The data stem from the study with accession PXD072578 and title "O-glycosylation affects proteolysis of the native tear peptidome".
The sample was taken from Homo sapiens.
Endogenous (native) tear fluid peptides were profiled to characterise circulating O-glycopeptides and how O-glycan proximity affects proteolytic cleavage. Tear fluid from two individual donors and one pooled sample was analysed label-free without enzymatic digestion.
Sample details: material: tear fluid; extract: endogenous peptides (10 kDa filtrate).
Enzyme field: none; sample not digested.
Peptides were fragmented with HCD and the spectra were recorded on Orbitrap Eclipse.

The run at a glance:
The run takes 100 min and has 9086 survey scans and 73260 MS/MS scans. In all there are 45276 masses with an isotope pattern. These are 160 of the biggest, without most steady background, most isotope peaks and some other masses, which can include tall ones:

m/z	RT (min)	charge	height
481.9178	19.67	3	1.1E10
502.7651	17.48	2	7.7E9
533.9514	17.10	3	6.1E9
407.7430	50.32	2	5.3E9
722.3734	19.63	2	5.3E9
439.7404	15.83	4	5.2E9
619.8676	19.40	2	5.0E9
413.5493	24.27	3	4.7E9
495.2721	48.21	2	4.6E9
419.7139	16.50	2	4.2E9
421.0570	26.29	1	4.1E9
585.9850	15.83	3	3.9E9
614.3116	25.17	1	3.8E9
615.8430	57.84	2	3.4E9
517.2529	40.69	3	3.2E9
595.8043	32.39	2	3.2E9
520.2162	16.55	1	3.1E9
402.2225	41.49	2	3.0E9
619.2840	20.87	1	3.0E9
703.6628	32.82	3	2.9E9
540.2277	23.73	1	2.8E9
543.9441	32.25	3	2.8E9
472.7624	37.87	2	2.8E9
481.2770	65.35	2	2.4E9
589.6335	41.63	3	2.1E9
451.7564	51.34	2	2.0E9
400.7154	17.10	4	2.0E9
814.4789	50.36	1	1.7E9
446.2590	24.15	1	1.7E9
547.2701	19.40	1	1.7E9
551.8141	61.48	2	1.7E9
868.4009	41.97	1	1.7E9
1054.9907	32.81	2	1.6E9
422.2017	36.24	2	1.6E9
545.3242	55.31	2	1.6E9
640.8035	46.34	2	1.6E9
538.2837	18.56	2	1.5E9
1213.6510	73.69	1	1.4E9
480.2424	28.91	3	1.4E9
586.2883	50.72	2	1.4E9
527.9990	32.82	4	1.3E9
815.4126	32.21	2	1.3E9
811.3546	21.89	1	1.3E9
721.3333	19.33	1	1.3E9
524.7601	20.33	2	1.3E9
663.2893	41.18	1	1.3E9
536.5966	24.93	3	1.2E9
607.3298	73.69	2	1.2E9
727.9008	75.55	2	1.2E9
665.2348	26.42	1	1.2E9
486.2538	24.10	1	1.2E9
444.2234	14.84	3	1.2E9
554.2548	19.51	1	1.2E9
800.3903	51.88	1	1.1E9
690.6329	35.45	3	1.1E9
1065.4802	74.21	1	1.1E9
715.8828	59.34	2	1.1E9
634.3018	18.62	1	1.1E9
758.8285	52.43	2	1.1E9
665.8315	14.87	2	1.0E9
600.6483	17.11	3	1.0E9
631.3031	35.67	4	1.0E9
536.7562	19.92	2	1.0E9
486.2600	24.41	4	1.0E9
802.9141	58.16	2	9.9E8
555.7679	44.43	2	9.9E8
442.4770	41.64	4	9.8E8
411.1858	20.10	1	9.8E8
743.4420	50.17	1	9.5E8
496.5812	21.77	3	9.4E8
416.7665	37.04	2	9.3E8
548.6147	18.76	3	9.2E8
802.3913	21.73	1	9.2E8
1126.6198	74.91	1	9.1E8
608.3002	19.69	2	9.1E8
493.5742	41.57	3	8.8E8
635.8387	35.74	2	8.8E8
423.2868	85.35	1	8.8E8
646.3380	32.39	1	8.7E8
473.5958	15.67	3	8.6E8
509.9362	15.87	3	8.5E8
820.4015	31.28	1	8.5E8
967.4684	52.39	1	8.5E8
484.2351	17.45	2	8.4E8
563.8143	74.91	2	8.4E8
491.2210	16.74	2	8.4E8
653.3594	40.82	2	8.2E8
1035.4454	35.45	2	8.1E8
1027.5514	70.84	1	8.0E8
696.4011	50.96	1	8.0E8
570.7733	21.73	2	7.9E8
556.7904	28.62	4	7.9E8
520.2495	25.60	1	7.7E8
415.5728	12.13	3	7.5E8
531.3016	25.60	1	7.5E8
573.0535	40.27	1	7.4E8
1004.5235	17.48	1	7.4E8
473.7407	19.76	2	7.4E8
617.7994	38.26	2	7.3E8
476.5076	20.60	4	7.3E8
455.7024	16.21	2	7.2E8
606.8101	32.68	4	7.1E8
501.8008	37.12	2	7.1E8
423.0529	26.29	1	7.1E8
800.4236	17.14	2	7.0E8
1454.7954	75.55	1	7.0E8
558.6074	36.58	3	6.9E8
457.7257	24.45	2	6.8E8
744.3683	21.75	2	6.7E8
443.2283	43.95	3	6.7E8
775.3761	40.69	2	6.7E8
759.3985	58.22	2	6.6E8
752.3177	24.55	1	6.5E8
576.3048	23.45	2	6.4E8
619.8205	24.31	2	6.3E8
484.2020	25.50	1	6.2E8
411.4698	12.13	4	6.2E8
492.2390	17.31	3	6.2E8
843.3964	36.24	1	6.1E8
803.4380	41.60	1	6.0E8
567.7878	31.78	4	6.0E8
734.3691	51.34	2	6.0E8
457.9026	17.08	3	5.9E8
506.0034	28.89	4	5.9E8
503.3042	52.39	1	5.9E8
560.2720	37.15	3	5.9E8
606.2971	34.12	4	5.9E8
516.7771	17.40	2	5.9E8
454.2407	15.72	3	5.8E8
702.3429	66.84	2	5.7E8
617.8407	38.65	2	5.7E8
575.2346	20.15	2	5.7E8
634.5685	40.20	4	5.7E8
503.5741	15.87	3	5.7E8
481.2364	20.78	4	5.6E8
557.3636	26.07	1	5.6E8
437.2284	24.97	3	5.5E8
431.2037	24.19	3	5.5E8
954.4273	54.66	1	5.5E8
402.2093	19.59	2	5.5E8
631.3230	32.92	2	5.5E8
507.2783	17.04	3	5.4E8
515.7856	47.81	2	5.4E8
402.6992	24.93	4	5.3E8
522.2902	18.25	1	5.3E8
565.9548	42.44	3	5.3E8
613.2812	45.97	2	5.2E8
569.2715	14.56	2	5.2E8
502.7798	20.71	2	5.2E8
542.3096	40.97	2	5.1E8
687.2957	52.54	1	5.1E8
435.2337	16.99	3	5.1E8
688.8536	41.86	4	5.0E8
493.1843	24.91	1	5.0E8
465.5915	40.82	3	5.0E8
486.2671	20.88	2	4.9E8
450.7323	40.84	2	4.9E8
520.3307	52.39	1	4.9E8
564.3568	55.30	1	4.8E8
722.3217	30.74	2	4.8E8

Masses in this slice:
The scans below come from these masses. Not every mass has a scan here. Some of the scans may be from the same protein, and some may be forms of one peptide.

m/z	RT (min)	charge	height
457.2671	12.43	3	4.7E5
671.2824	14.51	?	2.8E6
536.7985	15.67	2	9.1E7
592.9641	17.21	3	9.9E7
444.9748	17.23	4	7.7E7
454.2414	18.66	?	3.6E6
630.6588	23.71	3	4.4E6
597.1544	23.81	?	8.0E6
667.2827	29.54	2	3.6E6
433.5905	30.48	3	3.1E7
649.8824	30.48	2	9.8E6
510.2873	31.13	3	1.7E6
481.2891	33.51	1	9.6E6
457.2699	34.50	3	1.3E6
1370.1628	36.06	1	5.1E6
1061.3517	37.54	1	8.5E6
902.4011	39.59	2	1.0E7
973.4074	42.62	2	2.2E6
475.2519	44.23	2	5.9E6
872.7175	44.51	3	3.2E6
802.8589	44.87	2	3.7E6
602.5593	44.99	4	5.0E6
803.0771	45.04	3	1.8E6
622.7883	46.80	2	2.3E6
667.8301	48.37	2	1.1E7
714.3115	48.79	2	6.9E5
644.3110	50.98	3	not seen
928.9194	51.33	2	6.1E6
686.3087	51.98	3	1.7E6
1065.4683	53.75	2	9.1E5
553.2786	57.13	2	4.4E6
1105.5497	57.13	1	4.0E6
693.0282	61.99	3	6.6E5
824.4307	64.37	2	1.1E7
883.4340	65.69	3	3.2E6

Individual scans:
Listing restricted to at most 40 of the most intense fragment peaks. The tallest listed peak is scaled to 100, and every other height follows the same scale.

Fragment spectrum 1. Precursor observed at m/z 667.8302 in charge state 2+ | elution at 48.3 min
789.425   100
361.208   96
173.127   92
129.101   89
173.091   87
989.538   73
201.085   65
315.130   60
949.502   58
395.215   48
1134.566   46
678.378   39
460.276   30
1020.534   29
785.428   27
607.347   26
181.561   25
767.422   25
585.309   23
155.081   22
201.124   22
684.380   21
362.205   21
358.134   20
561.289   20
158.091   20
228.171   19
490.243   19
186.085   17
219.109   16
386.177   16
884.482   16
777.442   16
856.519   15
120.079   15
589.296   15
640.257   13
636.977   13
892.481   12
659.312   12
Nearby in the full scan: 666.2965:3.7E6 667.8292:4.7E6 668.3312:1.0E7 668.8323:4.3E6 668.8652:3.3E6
Annotated peaks: 361.208 [y_3] | 460.276 [y_4] | 607.347 [y_5] | 678.378 [y_6] | 777.442 [y_7] | 892.481 [y_8] | 949.502 [y_9] | 1020.534 [y_10] | 1134.566 [y_11] | 201.085 [b_2] | 315.130 [b_3] | 640.257 [b_7-NH3] | 173.091 [a_2] | 659.312 [precursor-NH3(2+)] | 158.091 [internal NA-CO] | 186.085 [internal NA] | 228.171 [internal VK] | 358.134 [internal NAGD] | 120.079 [Imm-F]
Potential peptides:
1) AENAGDVAFVKDV, probability 99%

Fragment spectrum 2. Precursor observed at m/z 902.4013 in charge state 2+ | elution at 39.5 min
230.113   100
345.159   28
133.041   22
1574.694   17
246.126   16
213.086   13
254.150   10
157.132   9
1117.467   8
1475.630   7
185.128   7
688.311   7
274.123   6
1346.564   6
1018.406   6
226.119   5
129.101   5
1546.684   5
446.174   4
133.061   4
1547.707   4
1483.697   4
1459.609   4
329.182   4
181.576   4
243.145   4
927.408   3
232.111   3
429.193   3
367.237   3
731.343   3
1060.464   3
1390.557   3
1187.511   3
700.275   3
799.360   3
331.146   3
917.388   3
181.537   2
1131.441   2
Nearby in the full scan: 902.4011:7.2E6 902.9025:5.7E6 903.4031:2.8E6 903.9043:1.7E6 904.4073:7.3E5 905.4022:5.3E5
Annotated peaks: 133.061 [y_1] | 230.113 [y_2] | 329.182 [y_3] | 731.343 [y_6] | 1346.564 [y_12] | 185.128 [b_2] | 345.159 [b_3] | 1187.511 [b_11] | 1475.630 [b_13] | 1574.694 [b_14] | 213.086 [y_2-NH3] | 157.132 [a_2] | 243.145 [internal NK] | 246.126 [internal LC[Carbamidomethyl]-CO] | 274.123 [internal LC[Carbamidomethyl]] | 331.146 [internal C[Carbamidomethyl]IG] | 133.041 [Imm-C(cam)]
Potential peptides:
1) ALC[Carbamidomethyl]IGDEQGENKC[Carbamidomethyl]VPN, probability 99%

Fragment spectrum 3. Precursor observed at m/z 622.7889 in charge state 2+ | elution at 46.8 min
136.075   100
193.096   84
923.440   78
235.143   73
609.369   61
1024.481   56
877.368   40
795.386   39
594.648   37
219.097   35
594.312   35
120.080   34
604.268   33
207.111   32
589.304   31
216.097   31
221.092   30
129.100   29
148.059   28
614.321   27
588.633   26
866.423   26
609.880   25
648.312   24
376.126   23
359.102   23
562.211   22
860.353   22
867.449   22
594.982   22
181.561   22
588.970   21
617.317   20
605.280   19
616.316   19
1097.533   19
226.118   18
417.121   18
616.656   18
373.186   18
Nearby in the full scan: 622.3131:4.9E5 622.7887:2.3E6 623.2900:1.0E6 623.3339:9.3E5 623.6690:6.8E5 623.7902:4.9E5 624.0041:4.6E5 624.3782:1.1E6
Annotated peaks: 148.059 [y_1] | 219.097 [y_2] | 648.312 [y_5] | 795.386 [y_6] | 866.423 [y_7] | 923.440 [y_8] | 1024.481 [y_9] | 221.092 [b_2] | 1097.533 [b_10] | 193.096 [a_2] | 120.080 [Imm-F] | 136.075 [Imm-Y]
Potential peptides:
1) GYTGAFRC[Carbamidomethyl]LAE, probability 99%

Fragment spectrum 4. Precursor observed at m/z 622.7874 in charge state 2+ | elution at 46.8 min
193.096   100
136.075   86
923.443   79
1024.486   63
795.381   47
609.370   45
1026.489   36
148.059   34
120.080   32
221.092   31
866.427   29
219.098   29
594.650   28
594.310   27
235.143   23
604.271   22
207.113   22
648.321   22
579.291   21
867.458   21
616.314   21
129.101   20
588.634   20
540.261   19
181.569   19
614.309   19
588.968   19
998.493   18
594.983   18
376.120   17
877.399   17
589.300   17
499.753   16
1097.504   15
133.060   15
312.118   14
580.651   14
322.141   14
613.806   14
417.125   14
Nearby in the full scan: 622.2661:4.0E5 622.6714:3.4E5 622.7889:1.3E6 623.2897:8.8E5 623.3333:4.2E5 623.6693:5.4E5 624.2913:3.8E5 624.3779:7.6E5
The same precursor as scan 3 and at about the same time. Recurring here: that scan's b_2, y_1, y_2, y_5, y_6, y_7, y_8 and y_9.
Annotated peaks: 148.059 [y_1] | 219.098 [y_2] | 648.321 [y_5] | 795.381 [y_6] | 866.427 [y_7] | 923.443 [y_8] | 1024.486 [y_9] | 221.092 [b_2] | 322.141 [b_3] | 1026.489 [b_9] | 1097.504 [b_10] | 540.261 [b_10-H2O(2+)] | 193.096 [a_2] | 998.493 [a_9] | 120.080 [Imm-F] | 136.075 [Imm-Y]
Potential peptides:
1) GYTGAFRC[Carbamidomethyl]LAE, probability 99%

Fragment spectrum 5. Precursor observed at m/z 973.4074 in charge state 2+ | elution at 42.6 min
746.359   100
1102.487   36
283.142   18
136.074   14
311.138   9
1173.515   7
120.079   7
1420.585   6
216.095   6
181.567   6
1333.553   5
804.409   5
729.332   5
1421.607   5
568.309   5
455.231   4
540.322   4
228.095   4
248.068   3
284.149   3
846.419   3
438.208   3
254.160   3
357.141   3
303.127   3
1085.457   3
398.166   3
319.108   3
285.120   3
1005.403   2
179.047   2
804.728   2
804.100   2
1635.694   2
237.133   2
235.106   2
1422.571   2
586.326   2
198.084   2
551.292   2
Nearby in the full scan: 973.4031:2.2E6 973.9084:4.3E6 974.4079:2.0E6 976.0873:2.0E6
Annotated peaks: 179.047 [y_1] | 746.359 [y_6] | 1102.487 [y_10] | 1173.515 [y_11] | 1333.553 [y_12] | 1420.585 [y_13] | 1635.694 [y_15] | 311.138 [b_2] | 398.166 [b_3] | 729.332 [y_6-NH3] | 1085.457 [y_10-NH3] | 283.142 [a_2] | 198.084 [internal SQ-H2O] | 216.095 [internal SQ] | 235.106 [internal FS] | 248.068 [internal SC[Carbamidomethyl]] | 254.160 [internal PR] | 285.120 [internal SQS-H2O] | 303.127 [internal SQS] | 357.141 [internal PGSD] | 455.231 [internal PRSN] | 120.079 [Imm-F] | 136.074 [Imm-Y]
Potential peptides:
1) YFSQSC[Carbamidomethyl]APGSDPRSNLC[Carbamidomethyl], probability 99%

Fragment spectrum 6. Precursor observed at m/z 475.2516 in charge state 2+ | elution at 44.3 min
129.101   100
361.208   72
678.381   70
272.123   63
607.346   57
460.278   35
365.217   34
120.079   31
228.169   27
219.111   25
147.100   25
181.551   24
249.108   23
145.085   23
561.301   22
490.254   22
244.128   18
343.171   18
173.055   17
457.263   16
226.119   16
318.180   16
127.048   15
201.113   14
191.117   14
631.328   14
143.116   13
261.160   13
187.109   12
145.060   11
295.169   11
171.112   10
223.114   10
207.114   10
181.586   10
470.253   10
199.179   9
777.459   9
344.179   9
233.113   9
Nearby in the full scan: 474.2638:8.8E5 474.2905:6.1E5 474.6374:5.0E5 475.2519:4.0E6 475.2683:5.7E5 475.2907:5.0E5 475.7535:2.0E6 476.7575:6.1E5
Against scan 1, the neutral mass is about 385.16 Da lighter. The peaks in common include scan 1's y_3, y_4, y_5, y_6 and y_7.
Annotated peaks: 233.113 [y_2] | 361.208 [y_3] | 460.278 [y_4] | 607.346 [y_5] | 678.381 [y_6] | 777.459 [y_7] | 173.055 [b_2] | 272.123 [b_3] | 344.179 [y_3-NH3] | 295.169 [y_5-H2O(2+)] | 145.060 [a_2] | 244.128 [a_3] | 143.116 [internal VA-CO] | 171.112 [internal VA] | 191.117 [internal AF-CO] | 219.111 [internal AF] | 228.169 [internal VK] | 318.180 [internal VAF] | 120.079 [Imm-F]
Potential peptides:
1) GDVAFVKDV, probability 99%

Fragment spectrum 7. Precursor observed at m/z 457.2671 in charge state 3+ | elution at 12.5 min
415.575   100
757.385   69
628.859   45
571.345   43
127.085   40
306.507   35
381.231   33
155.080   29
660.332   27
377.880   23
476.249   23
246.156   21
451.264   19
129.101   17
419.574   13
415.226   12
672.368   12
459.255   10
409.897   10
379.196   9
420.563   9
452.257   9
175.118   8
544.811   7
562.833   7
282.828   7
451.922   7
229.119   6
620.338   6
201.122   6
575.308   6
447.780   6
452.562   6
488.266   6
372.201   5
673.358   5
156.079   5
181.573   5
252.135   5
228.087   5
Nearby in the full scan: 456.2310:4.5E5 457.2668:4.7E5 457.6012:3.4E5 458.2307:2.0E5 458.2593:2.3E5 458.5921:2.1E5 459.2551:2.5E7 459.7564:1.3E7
Annotated peaks: 175.118 [y_1] | 246.156 [y_2] | 476.249 [y_4] | 575.308 [y_5] | 672.368 [y_6] | 571.345 [y_10(2+)] | 381.231 [y_10(3+)] | 628.859 [y_11(2+)] | 419.574 [y_11(3+)] | 229.119 [b_2] | 447.780 [b_8(2+)] | 562.833 [b_10(2+)] | 620.338 [y_11-NH3(2+)] | 201.122 [a_2] | 451.264 [precursor-H2O(3+)]
Potential peptides:
1) LDGKRKPVTEAR, probability 99%

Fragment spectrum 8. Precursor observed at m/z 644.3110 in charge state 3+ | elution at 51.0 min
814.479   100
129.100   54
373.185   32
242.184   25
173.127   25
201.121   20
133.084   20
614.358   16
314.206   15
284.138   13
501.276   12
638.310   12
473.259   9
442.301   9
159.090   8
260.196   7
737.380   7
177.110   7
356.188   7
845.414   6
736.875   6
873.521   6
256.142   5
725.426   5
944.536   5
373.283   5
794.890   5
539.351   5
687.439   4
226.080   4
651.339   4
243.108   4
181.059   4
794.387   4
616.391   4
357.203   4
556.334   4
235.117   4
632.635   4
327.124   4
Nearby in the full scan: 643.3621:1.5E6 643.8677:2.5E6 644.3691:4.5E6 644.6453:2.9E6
Annotated peaks: 260.196 [y_2] | 373.283 [y_3] | 616.391 [y_5] | 687.439 [y_6] | 873.521 [y_7] | 651.339 [y_11(2+)] | 736.875 [y_13(2+)] | 794.387 [y_14(2+)] | 243.108 [b_2] | 242.184 [y_2-H2O] | 226.080 [b_2-NH3] | 327.124 [b_3-NH3] | 638.310 [precursor-H2O(3+)] | 159.090 [Imm-W] | 737.380 [y_13(2+) isotope] | 794.890 [y_14(2+) isotope]
Potential peptides:
1) QNTDGNNNEAWAKDLKL, probability 90%

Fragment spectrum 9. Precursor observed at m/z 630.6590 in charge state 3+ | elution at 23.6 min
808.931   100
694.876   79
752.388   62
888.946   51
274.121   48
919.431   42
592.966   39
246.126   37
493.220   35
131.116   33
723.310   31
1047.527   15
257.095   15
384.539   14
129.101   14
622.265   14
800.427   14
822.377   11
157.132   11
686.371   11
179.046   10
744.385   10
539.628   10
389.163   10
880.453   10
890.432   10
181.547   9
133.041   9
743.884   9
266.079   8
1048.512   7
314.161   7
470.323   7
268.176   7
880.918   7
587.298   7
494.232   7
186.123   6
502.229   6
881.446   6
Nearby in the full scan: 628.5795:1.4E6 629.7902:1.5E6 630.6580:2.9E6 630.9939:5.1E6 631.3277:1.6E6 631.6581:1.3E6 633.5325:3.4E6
Annotated peaks: 179.046 [y_1] | 266.079 [y_2] | 493.220 [y_4] | 622.265 [y_5] | 723.310 [y_6] | 822.377 [y_7] | 919.431 [y_8] | 1047.527 [y_9] | 694.876 [y_12(2+)] | 752.388 [y_13(2+)] | 808.931 [y_14(2+)] | 888.946 [y_15(2+)] | 592.966 [y_15(3+)] | 274.121 [b_2] | 502.229 [b_4] | 246.126 [a_2] | 186.123 [internal GK] | 470.323 [internal GKRK] | 133.041 [Imm-C(cam)]
Potential peptides:
1) LC[Carbamidomethyl]LDGKRKPVTEARSC[Carbamidomethyl], probability 99%

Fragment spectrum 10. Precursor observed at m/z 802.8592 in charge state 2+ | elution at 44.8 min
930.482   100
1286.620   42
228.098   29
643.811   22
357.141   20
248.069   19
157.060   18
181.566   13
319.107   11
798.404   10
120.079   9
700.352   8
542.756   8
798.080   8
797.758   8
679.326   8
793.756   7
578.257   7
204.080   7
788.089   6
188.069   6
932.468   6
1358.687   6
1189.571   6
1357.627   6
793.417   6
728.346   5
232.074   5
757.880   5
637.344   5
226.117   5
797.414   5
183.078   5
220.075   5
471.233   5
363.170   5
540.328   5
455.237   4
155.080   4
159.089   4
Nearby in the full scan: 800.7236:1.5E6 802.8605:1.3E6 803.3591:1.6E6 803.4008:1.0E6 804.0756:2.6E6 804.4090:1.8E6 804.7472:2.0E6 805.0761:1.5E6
Annotated peaks: 363.170 [y_3] | 930.482 [y_8] | 1189.571 [y_11] | 1286.620 [y_12] | 643.811 [y_12(2+)] | 679.326 [y_13(2+)] | 248.069 [b_2] | 319.107 [b_3] | 220.075 [a_2] | 155.080 [internal PG] | 204.080 [internal C[Carbamidomethyl]A-CO] | 226.117 [internal APG] | 232.074 [internal C[Carbamidomethyl]A] | 357.141 [internal PGSD] | 455.237 [internal PRSN] | 728.346 [internal PRSNLC[Carbamidomethyl]]
Potential peptides:
1) SC[Carbamidomethyl]APGSDPRSNLC[Carbamidomethyl]AL, probability 90%

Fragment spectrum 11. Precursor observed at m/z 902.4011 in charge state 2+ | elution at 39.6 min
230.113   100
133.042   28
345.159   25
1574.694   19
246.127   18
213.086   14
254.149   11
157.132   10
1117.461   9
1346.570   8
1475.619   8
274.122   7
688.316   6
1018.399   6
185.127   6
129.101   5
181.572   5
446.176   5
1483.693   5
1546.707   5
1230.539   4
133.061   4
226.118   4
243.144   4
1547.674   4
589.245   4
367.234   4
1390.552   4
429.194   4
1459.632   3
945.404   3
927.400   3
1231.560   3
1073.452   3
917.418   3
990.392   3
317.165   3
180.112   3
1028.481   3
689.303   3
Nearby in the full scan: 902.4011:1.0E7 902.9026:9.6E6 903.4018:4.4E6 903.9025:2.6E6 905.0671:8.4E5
Same precursor as scan 2 and at about the same time. Recurring here: that scan's b_2, b_3, b_13, b_14, y_1, y_2 and y_12.
Annotated peaks: 133.061 [y_1] | 230.113 [y_2] | 917.418 [y_8] | 1346.570 [y_12] | 1459.632 [y_13] | 185.127 [b_2] | 345.159 [b_3] | 1073.452 [b_10] | 1475.619 [b_13] | 1574.694 [b_14] | 213.086 [y_2-NH3] | 927.400 [b_9-NH3] | 157.132 [a_2] | 317.165 [a_3] | 243.144 [internal NK] | 246.127 [internal LC[Carbamidomethyl]-CO] | 274.122 [internal LC[Carbamidomethyl]] | 133.042 [Imm-C(cam)]
Potential peptides:
1) ALC[Carbamidomethyl]IGDEQGENKC[Carbamidomethyl]VPN, probability 99%

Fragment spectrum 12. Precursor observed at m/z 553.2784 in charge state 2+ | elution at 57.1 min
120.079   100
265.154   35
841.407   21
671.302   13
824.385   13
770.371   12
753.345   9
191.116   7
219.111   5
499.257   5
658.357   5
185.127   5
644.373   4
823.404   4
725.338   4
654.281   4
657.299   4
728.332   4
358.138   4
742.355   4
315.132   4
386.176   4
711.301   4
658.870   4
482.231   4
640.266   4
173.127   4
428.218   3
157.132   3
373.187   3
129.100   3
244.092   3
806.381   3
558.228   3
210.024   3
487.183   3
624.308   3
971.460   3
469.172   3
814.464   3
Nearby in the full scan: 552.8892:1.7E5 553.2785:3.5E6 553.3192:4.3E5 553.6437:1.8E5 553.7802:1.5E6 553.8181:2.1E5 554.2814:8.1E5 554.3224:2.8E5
Annotated peaks: 265.154 [y_2] | 185.127 [b_2] | 428.218 [b_4] | 499.257 [b_5] | 671.302 [b_7] | 770.371 [b_8] | 841.407 [b_9] | 482.231 [b_5-NH3] | 654.281 [b_7-NH3] | 753.345 [b_8-NH3] | 823.404 [b_9-H2O] | 824.385 [b_9-NH3] | 971.460 [b_10-NH3] | 157.132 [a_2] | 244.092 [internal EN] | 315.132 [internal AEN] | 358.138 [internal NAGD] | 120.079 [Imm-F]
Potential peptides:
1) LAENAGDVAFV, probability 99%

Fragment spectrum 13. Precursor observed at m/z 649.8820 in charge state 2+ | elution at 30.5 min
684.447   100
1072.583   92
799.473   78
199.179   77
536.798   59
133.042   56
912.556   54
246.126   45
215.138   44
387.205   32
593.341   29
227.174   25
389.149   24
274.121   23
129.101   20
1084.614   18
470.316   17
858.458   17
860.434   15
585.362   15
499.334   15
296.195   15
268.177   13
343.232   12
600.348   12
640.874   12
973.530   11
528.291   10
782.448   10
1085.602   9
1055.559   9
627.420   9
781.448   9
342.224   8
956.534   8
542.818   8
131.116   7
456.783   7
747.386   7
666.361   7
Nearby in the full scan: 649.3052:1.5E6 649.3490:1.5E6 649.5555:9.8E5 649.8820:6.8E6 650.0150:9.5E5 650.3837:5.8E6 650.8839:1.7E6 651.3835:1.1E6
Annotated peaks: 215.138 [y_2] | 343.232 [y_3] | 499.334 [y_4] | 627.420 [y_5] | 684.447 [y_6] | 799.473 [y_7] | 912.556 [y_8] | 456.783 [y_8(2+)] | 1072.583 [y_9] | 536.798 [y_9(2+)] | 593.341 [y_10(2+)] | 227.174 [b_2] | 387.205 [b_3] | 956.534 [b_8] | 1084.614 [b_9] | 542.818 [b_9(2+)] | 782.448 [y_7-NH3] | 1055.559 [y_9-NH3] | 528.291 [y_9-NH3(2+)] | 199.179 [a_2] | 640.874 [precursor-H2O(2+)] | 246.126 [internal LC[Carbamidomethyl]-CO] | 274.121 [internal LC[Carbamidomethyl]] | 342.224 [internal GKR] | 389.149 [internal C[Carbamidomethyl]LD] | 470.316 [internal GKRK] | 133.042 [Imm-C(cam)]
Potential peptides:
1) LLC[Carbamidomethyl]LDGKRKPV, probability 99%

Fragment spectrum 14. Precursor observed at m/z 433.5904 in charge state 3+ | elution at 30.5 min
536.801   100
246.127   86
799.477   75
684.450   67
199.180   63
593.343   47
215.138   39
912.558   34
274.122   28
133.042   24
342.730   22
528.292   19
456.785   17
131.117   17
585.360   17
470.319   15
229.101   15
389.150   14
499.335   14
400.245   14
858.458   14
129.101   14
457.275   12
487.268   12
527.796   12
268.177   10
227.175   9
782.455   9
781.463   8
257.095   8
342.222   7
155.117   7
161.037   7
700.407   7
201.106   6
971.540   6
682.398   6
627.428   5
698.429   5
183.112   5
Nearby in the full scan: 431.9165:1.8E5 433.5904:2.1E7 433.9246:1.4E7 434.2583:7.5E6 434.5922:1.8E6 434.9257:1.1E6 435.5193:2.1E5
The same neutral mass as scan 13, at another charge and at about the same time. Shared peaks include that scan's y_4, y_5, y_6, y_7, y_8, y_8(2+), y_9(2+) and y_10(2+).
Annotated peaks: 215.138 [y_2] | 499.335 [y_4] | 627.428 [y_5] | 684.450 [y_6] | 342.730 [y_6(2+)] | 799.477 [y_7] | 400.245 [y_7(2+)] | 912.558 [y_8] | 456.785 [y_8(2+)] | 536.801 [y_9(2+)] | 593.343 [y_10(2+)] | 227.175 [b_2] | 781.463 [y_7-H2O] | 782.455 [y_7-NH3] | 527.796 [y_9-H2O(2+)] | 528.292 [y_9-NH3(2+)] | 199.180 [a_2] | 246.127 [internal LC[Carbamidomethyl]-CO] | 274.122 [internal LC[Carbamidomethyl]] | 342.222 [internal GKR] | 389.150 [internal C[Carbamidomethyl]LD] | 470.319 [internal GKRK] | 133.042 [Imm-C(cam)]
Potential peptides:
1) LLC[Carbamidomethyl]LDGKRKPV, probability 99%

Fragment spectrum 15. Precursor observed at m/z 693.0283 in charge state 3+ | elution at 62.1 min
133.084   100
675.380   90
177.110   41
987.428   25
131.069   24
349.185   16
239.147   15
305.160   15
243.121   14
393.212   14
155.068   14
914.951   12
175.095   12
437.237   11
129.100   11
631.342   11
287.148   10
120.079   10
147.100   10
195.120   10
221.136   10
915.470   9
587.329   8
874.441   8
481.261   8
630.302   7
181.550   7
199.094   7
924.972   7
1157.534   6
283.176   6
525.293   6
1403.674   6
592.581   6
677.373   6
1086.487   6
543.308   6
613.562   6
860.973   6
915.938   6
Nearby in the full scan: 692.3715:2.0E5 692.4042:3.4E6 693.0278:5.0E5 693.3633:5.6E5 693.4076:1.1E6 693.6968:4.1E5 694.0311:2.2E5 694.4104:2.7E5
Annotated peaks: 630.302 [b_5] | 987.428 [b_9] | 1086.487 [b_10] | 1157.534 [b_11] | 1403.674 [b_13] | 914.951 [b_17-H2O(2+)] | 120.079 [Imm-F]
Potential peptides:
1) RC[Carbamidomethyl]LAENAGDVAFVKDVTVL, probability 90%

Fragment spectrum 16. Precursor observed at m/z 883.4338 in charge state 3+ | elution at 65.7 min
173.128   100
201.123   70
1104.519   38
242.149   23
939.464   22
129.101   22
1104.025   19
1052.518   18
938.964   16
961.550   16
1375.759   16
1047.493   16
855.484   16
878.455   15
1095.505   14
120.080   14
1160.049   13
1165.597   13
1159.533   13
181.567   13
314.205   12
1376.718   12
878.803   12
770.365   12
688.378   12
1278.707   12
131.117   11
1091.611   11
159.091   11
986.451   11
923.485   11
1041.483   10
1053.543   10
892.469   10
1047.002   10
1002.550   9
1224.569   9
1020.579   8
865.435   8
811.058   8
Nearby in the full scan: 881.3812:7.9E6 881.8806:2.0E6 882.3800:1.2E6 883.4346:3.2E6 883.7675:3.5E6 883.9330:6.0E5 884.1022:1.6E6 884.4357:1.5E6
Annotated peaks: 892.469 [y_8] | 1020.579 [y_9] | 1091.611 [y_10] | 938.964 [y_17(2+)] | 1047.002 [y_19(2+)] | 1104.025 [y_20(2+)] | 1224.569 [y_22(2+)] | 201.123 [b_2] | 314.205 [b_3] | 1002.550 [y_9-H2O] | 1095.505 [y_20-NH3(2+)] | 1159.533 [y_21-NH3(2+)] | 173.128 [a_2] | 242.149 [internal LQ] | 120.080 [Imm-F] | 159.091 [Imm-W] | 939.464 [y_17(2+) isotope] | 1104.519 [y_20(2+) isotope]
Potential peptides:
1) TVLQNTDGNNNEAWAKDLKLADFA, probability 90%

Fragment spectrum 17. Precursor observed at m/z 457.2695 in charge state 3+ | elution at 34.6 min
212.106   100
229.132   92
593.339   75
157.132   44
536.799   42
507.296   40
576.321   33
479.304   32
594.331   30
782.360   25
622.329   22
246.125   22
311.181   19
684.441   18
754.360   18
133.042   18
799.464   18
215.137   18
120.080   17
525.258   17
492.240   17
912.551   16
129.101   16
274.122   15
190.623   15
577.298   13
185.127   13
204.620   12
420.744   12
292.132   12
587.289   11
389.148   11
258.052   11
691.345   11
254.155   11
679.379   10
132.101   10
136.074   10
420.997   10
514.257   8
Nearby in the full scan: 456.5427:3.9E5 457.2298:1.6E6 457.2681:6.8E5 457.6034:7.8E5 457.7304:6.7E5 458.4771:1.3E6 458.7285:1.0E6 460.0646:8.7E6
Relative to scan 13, the neutral mass is about 71.04 Da heavier. The peaks in common include scan 13's y_2, y_6, y_7, y_8, y_9(2+) and y_10(2+).
Annotated peaks: 215.137 [y_2] | 684.441 [y_6] | 799.464 [y_7] | 912.551 [y_8] | 536.799 [y_9(2+)] | 593.339 [y_10(2+)] | 185.127 [b_2] | 157.132 [a_2] | 389.148 [internal C[Carbamidomethyl]LD] | 133.042 [Imm-C(cam)]
Potential peptides:
1) ALLC[Carbamidomethyl]LDGKRKPV, probability 99%

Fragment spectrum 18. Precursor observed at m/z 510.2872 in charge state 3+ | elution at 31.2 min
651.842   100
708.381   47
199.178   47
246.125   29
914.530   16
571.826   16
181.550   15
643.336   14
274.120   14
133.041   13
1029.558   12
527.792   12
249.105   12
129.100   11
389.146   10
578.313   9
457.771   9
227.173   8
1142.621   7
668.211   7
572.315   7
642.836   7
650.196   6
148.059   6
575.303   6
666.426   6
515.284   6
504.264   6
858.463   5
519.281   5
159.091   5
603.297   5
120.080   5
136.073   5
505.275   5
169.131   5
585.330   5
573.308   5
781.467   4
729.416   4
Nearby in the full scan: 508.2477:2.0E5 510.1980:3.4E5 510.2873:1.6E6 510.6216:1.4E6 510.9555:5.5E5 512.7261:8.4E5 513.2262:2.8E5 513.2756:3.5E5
Against scan 13, this peptide measures about 230.09 Da heavier. Shared peaks include that scan's b_2. Moved by the same mass, divided by the ion's charge: that scan's y_4 to 729.416 (y_6 here), y_6 to 914.530 (y_8 here), y_7 to 1029.558 (y_9 here), y_8(2+) to 571.826 (y_10(2+) here), y_9(2+) to 651.842 (y_11(2+) here).
Annotated peaks: 148.059 [y_1] | 249.105 [y_2] | 729.416 [y_6] | 914.530 [y_8] | 457.771 [y_8(2+)] | 1029.558 [y_9] | 515.284 [y_9(2+)] | 571.826 [y_10(2+)] | 651.842 [y_11(2+)] | 708.381 [y_12(2+)] | 227.173 [b_2] | 642.836 [y_11-H2O(2+)] | 199.178 [a_2] | 246.125 [internal LC[Carbamidomethyl]-CO] | 274.120 [internal LC[Carbamidomethyl]] | 389.146 [internal C[Carbamidomethyl]LD] | 133.041 [Imm-C(cam)]
Potential peptides:
1) LLC[Carbamidomethyl]LDGKRKPVTE, probability 99%

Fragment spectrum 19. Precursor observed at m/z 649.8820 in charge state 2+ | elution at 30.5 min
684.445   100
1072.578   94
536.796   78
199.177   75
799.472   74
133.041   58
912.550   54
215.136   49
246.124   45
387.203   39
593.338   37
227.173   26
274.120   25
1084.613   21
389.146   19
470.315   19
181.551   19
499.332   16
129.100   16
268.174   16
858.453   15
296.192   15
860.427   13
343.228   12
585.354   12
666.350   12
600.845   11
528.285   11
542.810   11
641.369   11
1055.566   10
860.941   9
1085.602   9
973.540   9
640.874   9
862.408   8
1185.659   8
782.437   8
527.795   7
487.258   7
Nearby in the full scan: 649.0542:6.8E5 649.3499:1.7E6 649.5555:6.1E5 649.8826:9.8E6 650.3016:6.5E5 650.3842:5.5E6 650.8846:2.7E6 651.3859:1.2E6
The same precursor as scan 13 and at about the same time. Recurring here: that scan's y_3, y_4, y_6, y_7, y_8, y_9, y_9(2+) and y_10(2+).
Annotated peaks: 215.136 [y_2] | 343.228 [y_3] | 499.332 [y_4] | 684.445 [y_6] | 799.472 [y_7] | 912.550 [y_8] | 1072.578 [y_9] | 536.796 [y_9(2+)] | 1185.659 [y_10] | 593.338 [y_10(2+)] | 227.173 [b_2] | 387.203 [b_3] | 1084.613 [b_9] | 542.810 [b_9(2+)] | 782.437 [y_7-NH3] | 1055.566 [y_9-NH3] | 527.795 [y_9-H2O(2+)] | 528.285 [y_9-NH3(2+)] | 199.177 [a_2] | 640.874 [precursor-H2O(2+)] | 641.369 [precursor-NH3(2+)] | 246.124 [internal LC[Carbamidomethyl]-CO] | 274.120 [internal LC[Carbamidomethyl]] | 389.146 [internal C[Carbamidomethyl]LD] | 470.315 [internal GKRK] | 133.041 [Imm-C(cam)]
Potential peptides:
1) LLC[Carbamidomethyl]LDGKRKPV, probability 99%

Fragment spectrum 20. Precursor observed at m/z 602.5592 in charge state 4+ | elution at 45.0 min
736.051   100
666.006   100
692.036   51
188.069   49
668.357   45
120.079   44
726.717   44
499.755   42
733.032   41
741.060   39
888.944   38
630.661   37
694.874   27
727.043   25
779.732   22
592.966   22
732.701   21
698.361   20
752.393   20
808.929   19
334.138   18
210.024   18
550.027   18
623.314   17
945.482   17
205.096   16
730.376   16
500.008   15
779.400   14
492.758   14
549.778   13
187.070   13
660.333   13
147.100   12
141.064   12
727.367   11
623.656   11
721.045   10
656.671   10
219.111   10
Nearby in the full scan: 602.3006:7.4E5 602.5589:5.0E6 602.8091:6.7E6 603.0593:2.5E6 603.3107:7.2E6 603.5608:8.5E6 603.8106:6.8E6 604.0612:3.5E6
Relative to scan 9, the neutral mass is about 517.25 Da heavier. Recurring here: that scan's y_12(2+), y_13(2+), y_14(2+), y_15(2+) and y_15(3+).
Annotated peaks: 694.874 [y_12(2+)] | 752.393 [y_13(2+)] | 808.929 [y_14(2+)] | 888.944 [y_15(2+)] | 592.966 [y_15(3+)] | 945.482 [y_16(2+)] | 630.661 [y_16(3+)] | 668.357 [y_17(3+)] | 692.036 [y_18(3+)] | 741.060 [y_19(3+)] | 779.400 [y_20(3+)] | 187.070 [b_2] | 334.138 [b_3] | 120.079 [Imm-F] | 779.732 [y_20(3+) isotope]
Potential peptides:
1) ADFALLC[Carbamidomethyl]LDGKRKPVTEARSC[Carbamidomethyl], probability 90%

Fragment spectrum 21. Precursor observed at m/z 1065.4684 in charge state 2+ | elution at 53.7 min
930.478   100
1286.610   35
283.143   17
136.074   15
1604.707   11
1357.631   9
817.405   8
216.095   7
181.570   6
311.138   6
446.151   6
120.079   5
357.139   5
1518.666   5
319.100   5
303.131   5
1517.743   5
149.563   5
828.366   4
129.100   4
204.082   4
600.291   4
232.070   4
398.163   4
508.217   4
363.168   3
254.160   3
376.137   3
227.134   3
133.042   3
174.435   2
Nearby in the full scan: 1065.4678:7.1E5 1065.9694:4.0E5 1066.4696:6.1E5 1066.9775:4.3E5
Against scan 5, the neutral mass is about 184.12 Da heavier. The peaks in common include scan 5's b_2. Shifted by that mass: scan 5's y_1 to 363.168 (y_3 here), y_6 to 930.478 (y_8 here), y_10 to 1286.610 (y_12 here), y_13 to 1604.707 (y_15 here).
Annotated peaks: 363.168 [y_3] | 930.478 [y_8] | 1286.610 [y_12] | 1604.707 [y_15] | 311.138 [b_2] | 508.217 [b_4-H2O] | 283.143 [a_2] | 216.095 [internal SQ] | 254.160 [internal PR] | 357.139 [internal PGSD] | 120.079 [Imm-F] | 133.042 [Imm-C(cam)] | 136.074 [Imm-Y]
Potential peptides:
1) YFSQSC[Carbamidomethyl]APGSDPRSNLC[Carbamidomethyl]AL, probability 90%

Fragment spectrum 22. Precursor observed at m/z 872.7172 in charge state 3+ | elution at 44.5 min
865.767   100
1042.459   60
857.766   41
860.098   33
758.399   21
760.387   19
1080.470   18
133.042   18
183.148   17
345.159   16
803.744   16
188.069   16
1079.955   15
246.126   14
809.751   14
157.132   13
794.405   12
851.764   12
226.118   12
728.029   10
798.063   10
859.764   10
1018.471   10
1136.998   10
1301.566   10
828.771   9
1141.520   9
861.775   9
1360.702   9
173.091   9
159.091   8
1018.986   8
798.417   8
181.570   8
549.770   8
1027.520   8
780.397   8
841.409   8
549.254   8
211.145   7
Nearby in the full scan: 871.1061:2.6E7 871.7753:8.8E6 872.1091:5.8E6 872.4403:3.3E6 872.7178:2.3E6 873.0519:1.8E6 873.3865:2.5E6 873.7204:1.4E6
Against scan 2, this peptide measures about 812.34 Da heavier. The peaks in common include scan 2's b_3. Shifted by that mass: scan 2's y_2 to 1042.459 (y_8 here), y_3 to 1141.520 (y_9 here).
Annotated peaks: 1042.459 [y_8] | 1141.520 [y_9] | 1301.566 [y_10] | 1079.955 [y_18(2+)] | 345.159 [b_3] | 157.132 [a_2] | 133.042 [Imm-C(cam)]
Potential peptides:
1) ALC[Carbamidomethyl]IGDEQGENKC[Carbamidomethyl]VPNSNERYY, probability 60%
2) anything else, probability 40%

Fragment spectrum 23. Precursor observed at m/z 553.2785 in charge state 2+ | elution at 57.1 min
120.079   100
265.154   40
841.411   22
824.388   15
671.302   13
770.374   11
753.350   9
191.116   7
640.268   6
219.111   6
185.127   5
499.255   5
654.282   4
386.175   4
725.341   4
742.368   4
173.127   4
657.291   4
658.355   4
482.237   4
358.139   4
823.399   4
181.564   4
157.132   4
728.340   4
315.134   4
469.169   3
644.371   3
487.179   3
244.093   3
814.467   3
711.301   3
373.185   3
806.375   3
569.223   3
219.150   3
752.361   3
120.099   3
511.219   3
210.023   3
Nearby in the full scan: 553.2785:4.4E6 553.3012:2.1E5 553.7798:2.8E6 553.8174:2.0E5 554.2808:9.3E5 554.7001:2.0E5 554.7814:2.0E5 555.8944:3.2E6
The same precursor as scan 12 and at about the same time. Shared peaks include scan 12's b_2, b_5, b_7, b_8, b_9 and y_2.
Annotated peaks: 265.154 [y_2] | 185.127 [b_2] | 499.255 [b_5] | 671.302 [b_7] | 770.374 [b_8] | 841.411 [b_9] | 654.282 [b_7-NH3] | 752.361 [b_8-H2O] | 753.350 [b_8-NH3] | 823.399 [b_9-H2O] | 824.388 [b_9-NH3] | 157.132 [a_2] | 244.093 [internal EN] | 315.134 [internal AEN] | 358.139 [internal NAGD] | 120.079 [Imm-F]
Potential peptides:
1) LAENAGDVAFV, probability 99%

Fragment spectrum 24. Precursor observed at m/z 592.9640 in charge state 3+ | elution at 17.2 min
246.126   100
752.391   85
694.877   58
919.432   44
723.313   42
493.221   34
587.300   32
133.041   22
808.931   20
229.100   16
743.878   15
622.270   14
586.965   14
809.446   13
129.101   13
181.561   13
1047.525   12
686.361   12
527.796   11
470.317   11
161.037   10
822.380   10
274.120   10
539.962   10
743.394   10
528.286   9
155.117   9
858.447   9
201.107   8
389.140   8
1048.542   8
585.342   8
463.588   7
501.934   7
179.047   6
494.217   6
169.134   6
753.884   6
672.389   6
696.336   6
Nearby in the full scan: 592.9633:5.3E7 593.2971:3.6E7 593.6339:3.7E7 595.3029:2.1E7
Compared with scan 9, the neutral mass is about 113.08 Da lighter. Shared peaks include that scan's y_5, y_6, y_7, y_8, y_9, y_12(2+), y_13(2+) and y_14(2+).
Annotated peaks: 179.047 [y_1] | 493.221 [y_4] | 622.270 [y_5] | 723.313 [y_6] | 822.380 [y_7] | 919.432 [y_8] | 1047.525 [y_9] | 694.877 [y_12(2+)] | 463.588 [y_12(3+)] | 752.391 [y_13(2+)] | 808.931 [y_14(2+)] | 274.120 [b_2] | 527.796 [b_9(2+)] | 161.037 [y_1-H2O] | 686.361 [y_12-NH3(2+)] | 743.394 [y_13-H2O(2+)] | 743.878 [y_13-NH3(2+)] | 133.041 [a_1] | 246.126 [a_2] | 586.965 [precursor-H2O(3+)] | 587.300 [precursor-NH3(3+)] | 470.317 [internal GKRK]
Potential peptides:
1) C[Carbamidomethyl]LDGKRKPVTEARSC[Carbamidomethyl], probability 99%

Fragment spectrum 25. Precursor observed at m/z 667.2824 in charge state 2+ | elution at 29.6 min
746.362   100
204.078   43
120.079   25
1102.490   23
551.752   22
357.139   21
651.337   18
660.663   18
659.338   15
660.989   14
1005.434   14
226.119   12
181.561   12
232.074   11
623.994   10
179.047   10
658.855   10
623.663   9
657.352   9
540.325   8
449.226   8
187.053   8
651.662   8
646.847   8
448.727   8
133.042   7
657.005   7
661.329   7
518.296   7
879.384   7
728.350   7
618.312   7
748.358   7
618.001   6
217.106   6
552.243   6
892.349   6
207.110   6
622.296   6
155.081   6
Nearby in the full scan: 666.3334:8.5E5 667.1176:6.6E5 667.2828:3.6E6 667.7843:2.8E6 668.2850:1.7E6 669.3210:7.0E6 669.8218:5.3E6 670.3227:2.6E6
Relative to scan 5, this peptide measures about 612.25 Da lighter. Shared peaks include scan 5's y_1, y_6 and y_10.
Annotated peaks: 179.047 [y_1] | 746.362 [y_6] | 1005.434 [y_9] | 1102.490 [y_10] | 551.752 [y_10(2+)] | 232.074 [b_2] | 728.350 [y_6-H2O] | 133.042 [a_1] | 204.078 [a_2] | 155.081 [internal PG] | 226.119 [internal APG] | 357.139 [internal PGSD]
Potential peptides:
1) C[Carbamidomethyl]APGSDPRSNLC[Carbamidomethyl], probability 90%

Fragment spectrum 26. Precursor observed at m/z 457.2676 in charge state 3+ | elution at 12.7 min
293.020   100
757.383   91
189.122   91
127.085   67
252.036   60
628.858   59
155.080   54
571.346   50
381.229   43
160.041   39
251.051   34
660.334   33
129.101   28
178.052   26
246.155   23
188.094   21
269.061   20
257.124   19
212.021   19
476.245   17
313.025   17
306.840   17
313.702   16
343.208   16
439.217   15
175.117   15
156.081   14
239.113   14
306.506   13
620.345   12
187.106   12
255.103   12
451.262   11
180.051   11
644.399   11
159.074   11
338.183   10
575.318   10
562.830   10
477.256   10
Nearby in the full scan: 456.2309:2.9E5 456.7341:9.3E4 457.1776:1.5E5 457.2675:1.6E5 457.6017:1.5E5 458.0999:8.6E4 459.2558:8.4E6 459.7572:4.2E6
The same precursor as scan 7 and at about the same time. Recurring here: scan 7's b_10(2+), y_1, y_2, y_4, y_5, y_10(2+), y_10(3+) and y_11(2+).
Annotated peaks: 175.117 [y_1] | 246.155 [y_2] | 476.245 [y_4] | 575.318 [y_5] | 571.346 [y_10(2+)] | 381.229 [y_10(3+)] | 628.858 [y_11(2+)] | 562.830 [b_10(2+)] | 620.345 [y_11-NH3(2+)] | 451.262 [precursor-H2O(3+)]
Potential peptides:
1) LDGKRKPVTEAR, probability 99%

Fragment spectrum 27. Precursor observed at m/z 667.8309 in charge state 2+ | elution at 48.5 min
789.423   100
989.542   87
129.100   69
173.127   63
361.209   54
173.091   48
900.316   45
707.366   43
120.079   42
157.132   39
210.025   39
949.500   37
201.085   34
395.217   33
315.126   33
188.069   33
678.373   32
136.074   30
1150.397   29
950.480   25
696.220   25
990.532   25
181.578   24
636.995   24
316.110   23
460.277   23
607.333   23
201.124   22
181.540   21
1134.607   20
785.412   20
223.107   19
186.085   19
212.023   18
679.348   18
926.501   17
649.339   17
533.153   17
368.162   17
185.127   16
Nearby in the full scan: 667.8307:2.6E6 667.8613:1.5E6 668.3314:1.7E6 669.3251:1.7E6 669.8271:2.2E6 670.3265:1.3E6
The same precursor as scan 1 and at about the same time. The peaks in common include that scan's b_2, b_3, y_3, y_4, y_5, y_6 and y_9.
Annotated peaks: 361.209 [y_3] | 460.277 [y_4] | 607.333 [y_5] | 678.373 [y_6] | 949.500 [y_9] | 201.085 [b_2] | 315.126 [b_3] | 368.162 [b_4-H2O] | 173.091 [a_2] | 120.079 [Imm-F]
Potential peptides:
1) AENAGDVAFVKDV, probability 99%

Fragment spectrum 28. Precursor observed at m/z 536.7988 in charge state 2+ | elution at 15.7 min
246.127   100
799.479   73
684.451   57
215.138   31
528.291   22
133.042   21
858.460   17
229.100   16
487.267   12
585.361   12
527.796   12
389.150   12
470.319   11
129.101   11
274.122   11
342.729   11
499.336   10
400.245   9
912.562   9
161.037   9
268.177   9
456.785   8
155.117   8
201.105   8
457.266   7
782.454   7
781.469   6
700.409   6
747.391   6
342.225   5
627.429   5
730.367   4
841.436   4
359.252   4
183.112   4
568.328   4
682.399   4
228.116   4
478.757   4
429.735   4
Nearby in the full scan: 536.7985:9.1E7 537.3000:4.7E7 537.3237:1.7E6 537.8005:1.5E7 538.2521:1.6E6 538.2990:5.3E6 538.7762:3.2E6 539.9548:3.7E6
Relative to scan 14, this peptide measures about 226.17 Da lighter. Shared peaks include that scan's y_4, y_5, y_6, y_6(2+), y_7, y_7(2+), y_8 and y_8(2+).
Annotated peaks: 215.138 [y_2] | 499.336 [y_4] | 627.429 [y_5] | 684.451 [y_6] | 342.729 [y_6(2+)] | 799.479 [y_7] | 400.245 [y_7(2+)] | 912.562 [y_8] | 456.785 [y_8(2+)] | 274.122 [b_2] | 389.150 [b_3] | 730.367 [b_6] | 858.460 [b_7] | 429.735 [b_7(2+)] | 781.469 [y_7-H2O] | 782.454 [y_7-NH3] | 841.436 [b_7-NH3] | 133.042 [a_1] | 246.127 [a_2] | 527.796 [precursor-H2O(2+)] | 528.291 [precursor-NH3(2+)] | 342.225 [internal GKR] | 470.319 [internal GKRK]
Potential peptides:
1) C[Carbamidomethyl]LDGKRKPV, probability 99%

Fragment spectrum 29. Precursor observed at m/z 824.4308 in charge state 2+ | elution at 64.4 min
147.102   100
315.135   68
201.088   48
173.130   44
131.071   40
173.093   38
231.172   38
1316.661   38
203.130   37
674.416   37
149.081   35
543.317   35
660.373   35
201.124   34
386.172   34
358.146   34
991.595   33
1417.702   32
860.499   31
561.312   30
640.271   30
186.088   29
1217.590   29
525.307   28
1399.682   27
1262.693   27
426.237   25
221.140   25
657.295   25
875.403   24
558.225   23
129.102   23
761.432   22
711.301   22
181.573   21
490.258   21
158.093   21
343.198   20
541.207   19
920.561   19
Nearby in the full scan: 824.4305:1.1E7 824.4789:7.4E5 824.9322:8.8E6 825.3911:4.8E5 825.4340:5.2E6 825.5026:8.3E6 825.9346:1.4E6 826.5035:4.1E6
Against scan 27, the neutral mass is about 313.20 Da heavier. The peaks in common include scan 27's b_2 and b_3. Shifted by that mass: that scan's y_3 to 674.416 (y_6 here), y_6 to 991.595 (y_9 here), y_9 to 1262.693 (y_12 here).
Annotated peaks: 231.172 [y_2] | 674.416 [y_6] | 920.561 [y_8] | 991.595 [y_9] | 1262.693 [y_12] | 201.088 [b_2] | 315.135 [b_3] | 386.172 [b_4] | 558.225 [b_6] | 657.295 [b_7] | 875.403 [b_9] | 1217.590 [b_12] | 1316.661 [b_13] | 1417.702 [b_14] | 640.271 [b_7-NH3] | 711.301 [b_8-NH3] | 1399.682 [b_14-H2O] | 173.093 [a_2] | 158.093 [internal NA-CO] | 173.130 [internal VT-CO] | 186.088 [internal NA] | 201.124 [internal VT]
Potential peptides:
1) AENAGDVAFVKDVTVL, probability 99%

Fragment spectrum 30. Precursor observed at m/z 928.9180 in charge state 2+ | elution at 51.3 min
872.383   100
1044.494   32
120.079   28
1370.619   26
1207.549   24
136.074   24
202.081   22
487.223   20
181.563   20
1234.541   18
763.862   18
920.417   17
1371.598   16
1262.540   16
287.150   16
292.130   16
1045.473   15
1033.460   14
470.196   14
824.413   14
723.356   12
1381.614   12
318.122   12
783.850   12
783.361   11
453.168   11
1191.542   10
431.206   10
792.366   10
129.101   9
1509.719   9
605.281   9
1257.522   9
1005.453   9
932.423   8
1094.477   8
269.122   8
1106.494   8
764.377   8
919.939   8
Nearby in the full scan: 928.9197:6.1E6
Annotated peaks: 292.130 [y_2] | 723.356 [y_6] | 824.413 [y_7] | 1044.494 [y_9] | 1207.549 [y_10] | 1370.619 [y_11] | 763.862 [y_12(2+)] | 202.081 [b_2] | 487.223 [b_4] | 1262.540 [b_11] | 783.361 [b_13(2+)] | 431.206 [y_3-NH3] | 470.196 [b_4-NH3] | 1234.541 [a_11] | 920.417 [precursor-NH3(2+)] | 120.079 [Imm-F] | 136.074 [Imm-Y]
Potential peptides:
1) SNERYYGYTGAFRC[Carbamidomethyl]L, probability 99%

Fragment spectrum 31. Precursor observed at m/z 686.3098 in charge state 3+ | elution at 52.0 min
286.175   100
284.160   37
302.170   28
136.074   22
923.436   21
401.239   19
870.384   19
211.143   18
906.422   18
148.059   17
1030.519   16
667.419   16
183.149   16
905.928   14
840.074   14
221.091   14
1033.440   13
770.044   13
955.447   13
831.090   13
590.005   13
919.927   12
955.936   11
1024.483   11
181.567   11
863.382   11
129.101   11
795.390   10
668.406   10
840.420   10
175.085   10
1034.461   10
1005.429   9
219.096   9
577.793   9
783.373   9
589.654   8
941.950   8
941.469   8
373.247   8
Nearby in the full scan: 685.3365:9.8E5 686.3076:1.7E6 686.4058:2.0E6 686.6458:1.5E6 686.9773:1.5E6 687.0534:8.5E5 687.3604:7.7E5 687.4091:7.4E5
Compared with scan 30, this peptide measures about 200.09 Da heavier. Shared peaks include that scan's b_13(2+). Moved by the same mass: that scan's y_6 to 923.436 (y_8 here), y_7 to 1024.483 (y_9 here).
Annotated peaks: 148.059 [y_1] | 219.096 [y_2] | 795.390 [y_6] | 923.436 [y_8] | 1024.483 [y_9] | 870.384 [b_7] | 1033.440 [b_8] | 783.373 [b_13(2+)] | 863.382 [b_14(2+)] | 919.927 [b_15(2+)] | 955.447 [b_16(2+)] | 906.422 [y_8-NH3] | 136.074 [Imm-Y]
Potential peptides:
1) SNERYYGYTGAFRC[Carbamidomethyl]LAE, probability 99%

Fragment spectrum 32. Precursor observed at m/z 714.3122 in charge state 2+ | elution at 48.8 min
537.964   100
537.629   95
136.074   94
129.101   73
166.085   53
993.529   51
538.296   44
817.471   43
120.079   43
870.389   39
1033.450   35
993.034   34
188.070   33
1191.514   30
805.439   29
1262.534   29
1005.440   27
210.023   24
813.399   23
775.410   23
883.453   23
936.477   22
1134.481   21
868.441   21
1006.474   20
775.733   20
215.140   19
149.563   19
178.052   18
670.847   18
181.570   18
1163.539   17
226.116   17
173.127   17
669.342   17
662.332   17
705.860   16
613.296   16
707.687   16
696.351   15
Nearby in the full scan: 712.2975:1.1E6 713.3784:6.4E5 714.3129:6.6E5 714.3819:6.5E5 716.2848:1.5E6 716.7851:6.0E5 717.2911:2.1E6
Annotated peaks: 166.085 [y_1] | 870.389 [b_7] | 1033.450 [b_8] | 1134.481 [b_9] | 1191.514 [b_10] | 1262.534 [b_11] | 1005.440 [a_8] | 120.079 [Imm-F] | 136.074 [Imm-Y]
Potential peptides:
1) SNERYYGYTGAF, probability 90%

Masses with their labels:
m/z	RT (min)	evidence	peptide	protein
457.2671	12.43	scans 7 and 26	LDGKRKPVTEAR	LTF
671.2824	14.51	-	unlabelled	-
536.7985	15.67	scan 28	C[Carbamidomethyl]LDGKRKPV	LTF
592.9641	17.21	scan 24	C[Carbamidomethyl]LDGKRKPVTEARSC[Carbamidomethyl]	LTF
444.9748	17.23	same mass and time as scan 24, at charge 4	C[Carbamidomethyl]LDGKRKPVTEARSC[Carbamidomethyl]	LTF
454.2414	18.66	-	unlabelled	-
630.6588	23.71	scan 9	LC[Carbamidomethyl]LDGKRKPVTEARSC[Carbamidomethyl]	LTF
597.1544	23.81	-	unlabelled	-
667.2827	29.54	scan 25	C[Carbamidomethyl]APGSDPRSNLC[Carbamidomethyl]	LTF
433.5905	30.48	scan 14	LLC[Carbamidomethyl]LDGKRKPV	LTF
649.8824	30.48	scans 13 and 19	LLC[Carbamidomethyl]LDGKRKPV	LTF
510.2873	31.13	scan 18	LLC[Carbamidomethyl]LDGKRKPVTE	LTF
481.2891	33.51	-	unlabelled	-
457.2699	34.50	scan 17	ALLC[Carbamidomethyl]LDGKRKPV	LTF
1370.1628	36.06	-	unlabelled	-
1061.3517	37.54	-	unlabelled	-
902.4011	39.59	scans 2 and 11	ALC[Carbamidomethyl]IGDEQGENKC[Carbamidomethyl]VPN	LTF
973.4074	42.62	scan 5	YFSQSC[Carbamidomethyl]APGSDPRSNLC[Carbamidomethyl]	LTF
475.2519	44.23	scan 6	GDVAFVKDV	LTF
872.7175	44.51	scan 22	ALC[Carbamidomethyl]IGDEQGENKC[Carbamidomethyl]VPNSNERYY (uncertain)	LTF, if the peptide is right
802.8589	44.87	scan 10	SC[Carbamidomethyl]APGSDPRSNLC[Carbamidomethyl]AL	LTF
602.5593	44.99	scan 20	ADFALLC[Carbamidomethyl]LDGKRKPVTEARSC[Carbamidomethyl]	LTF
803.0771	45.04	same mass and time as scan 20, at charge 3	ADFALLC[Carbamidomethyl]LDGKRKPVTEARSC[Carbamidomethyl]	LTF
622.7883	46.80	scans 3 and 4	GYTGAFRC[Carbamidomethyl]LAE	LTF
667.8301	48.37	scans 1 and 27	AENAGDVAFVKDV	LTF
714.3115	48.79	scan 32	SNERYYGYTGAF	LTF
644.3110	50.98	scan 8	QNTDGNNNEAWAKDLKL	LTF
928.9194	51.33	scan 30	SNERYYGYTGAFRC[Carbamidomethyl]L	LTF
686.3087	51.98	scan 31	SNERYYGYTGAFRC[Carbamidomethyl]LAE	LTF
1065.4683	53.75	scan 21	YFSQSC[Carbamidomethyl]APGSDPRSNLC[Carbamidomethyl]AL	LTF
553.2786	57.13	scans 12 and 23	LAENAGDVAFV	LTF
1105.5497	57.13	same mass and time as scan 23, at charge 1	LAENAGDVAFV	LTF
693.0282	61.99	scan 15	RC[Carbamidomethyl]LAENAGDVAFVKDVTVL	LTF
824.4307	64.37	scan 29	AENAGDVAFVKDVTVL	LTF
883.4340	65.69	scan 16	TVLQNTDGNNNEAWAKDLKLADFA	LTF

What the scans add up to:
- Scans 1, 2, 3, 4, 5, 6, 7, 8, 9, 10, 11, 12, 13, 14, 15, 16, 17, 18, 19, 20, 21, 23, 24, 25, 26, 27, 28, 29, 30, 31 and 32: 24 peptides of Lactotransferrin (LTF, P02788). These scans cover residues 507-608 of its 710 residues. Scan 22 may belong here too.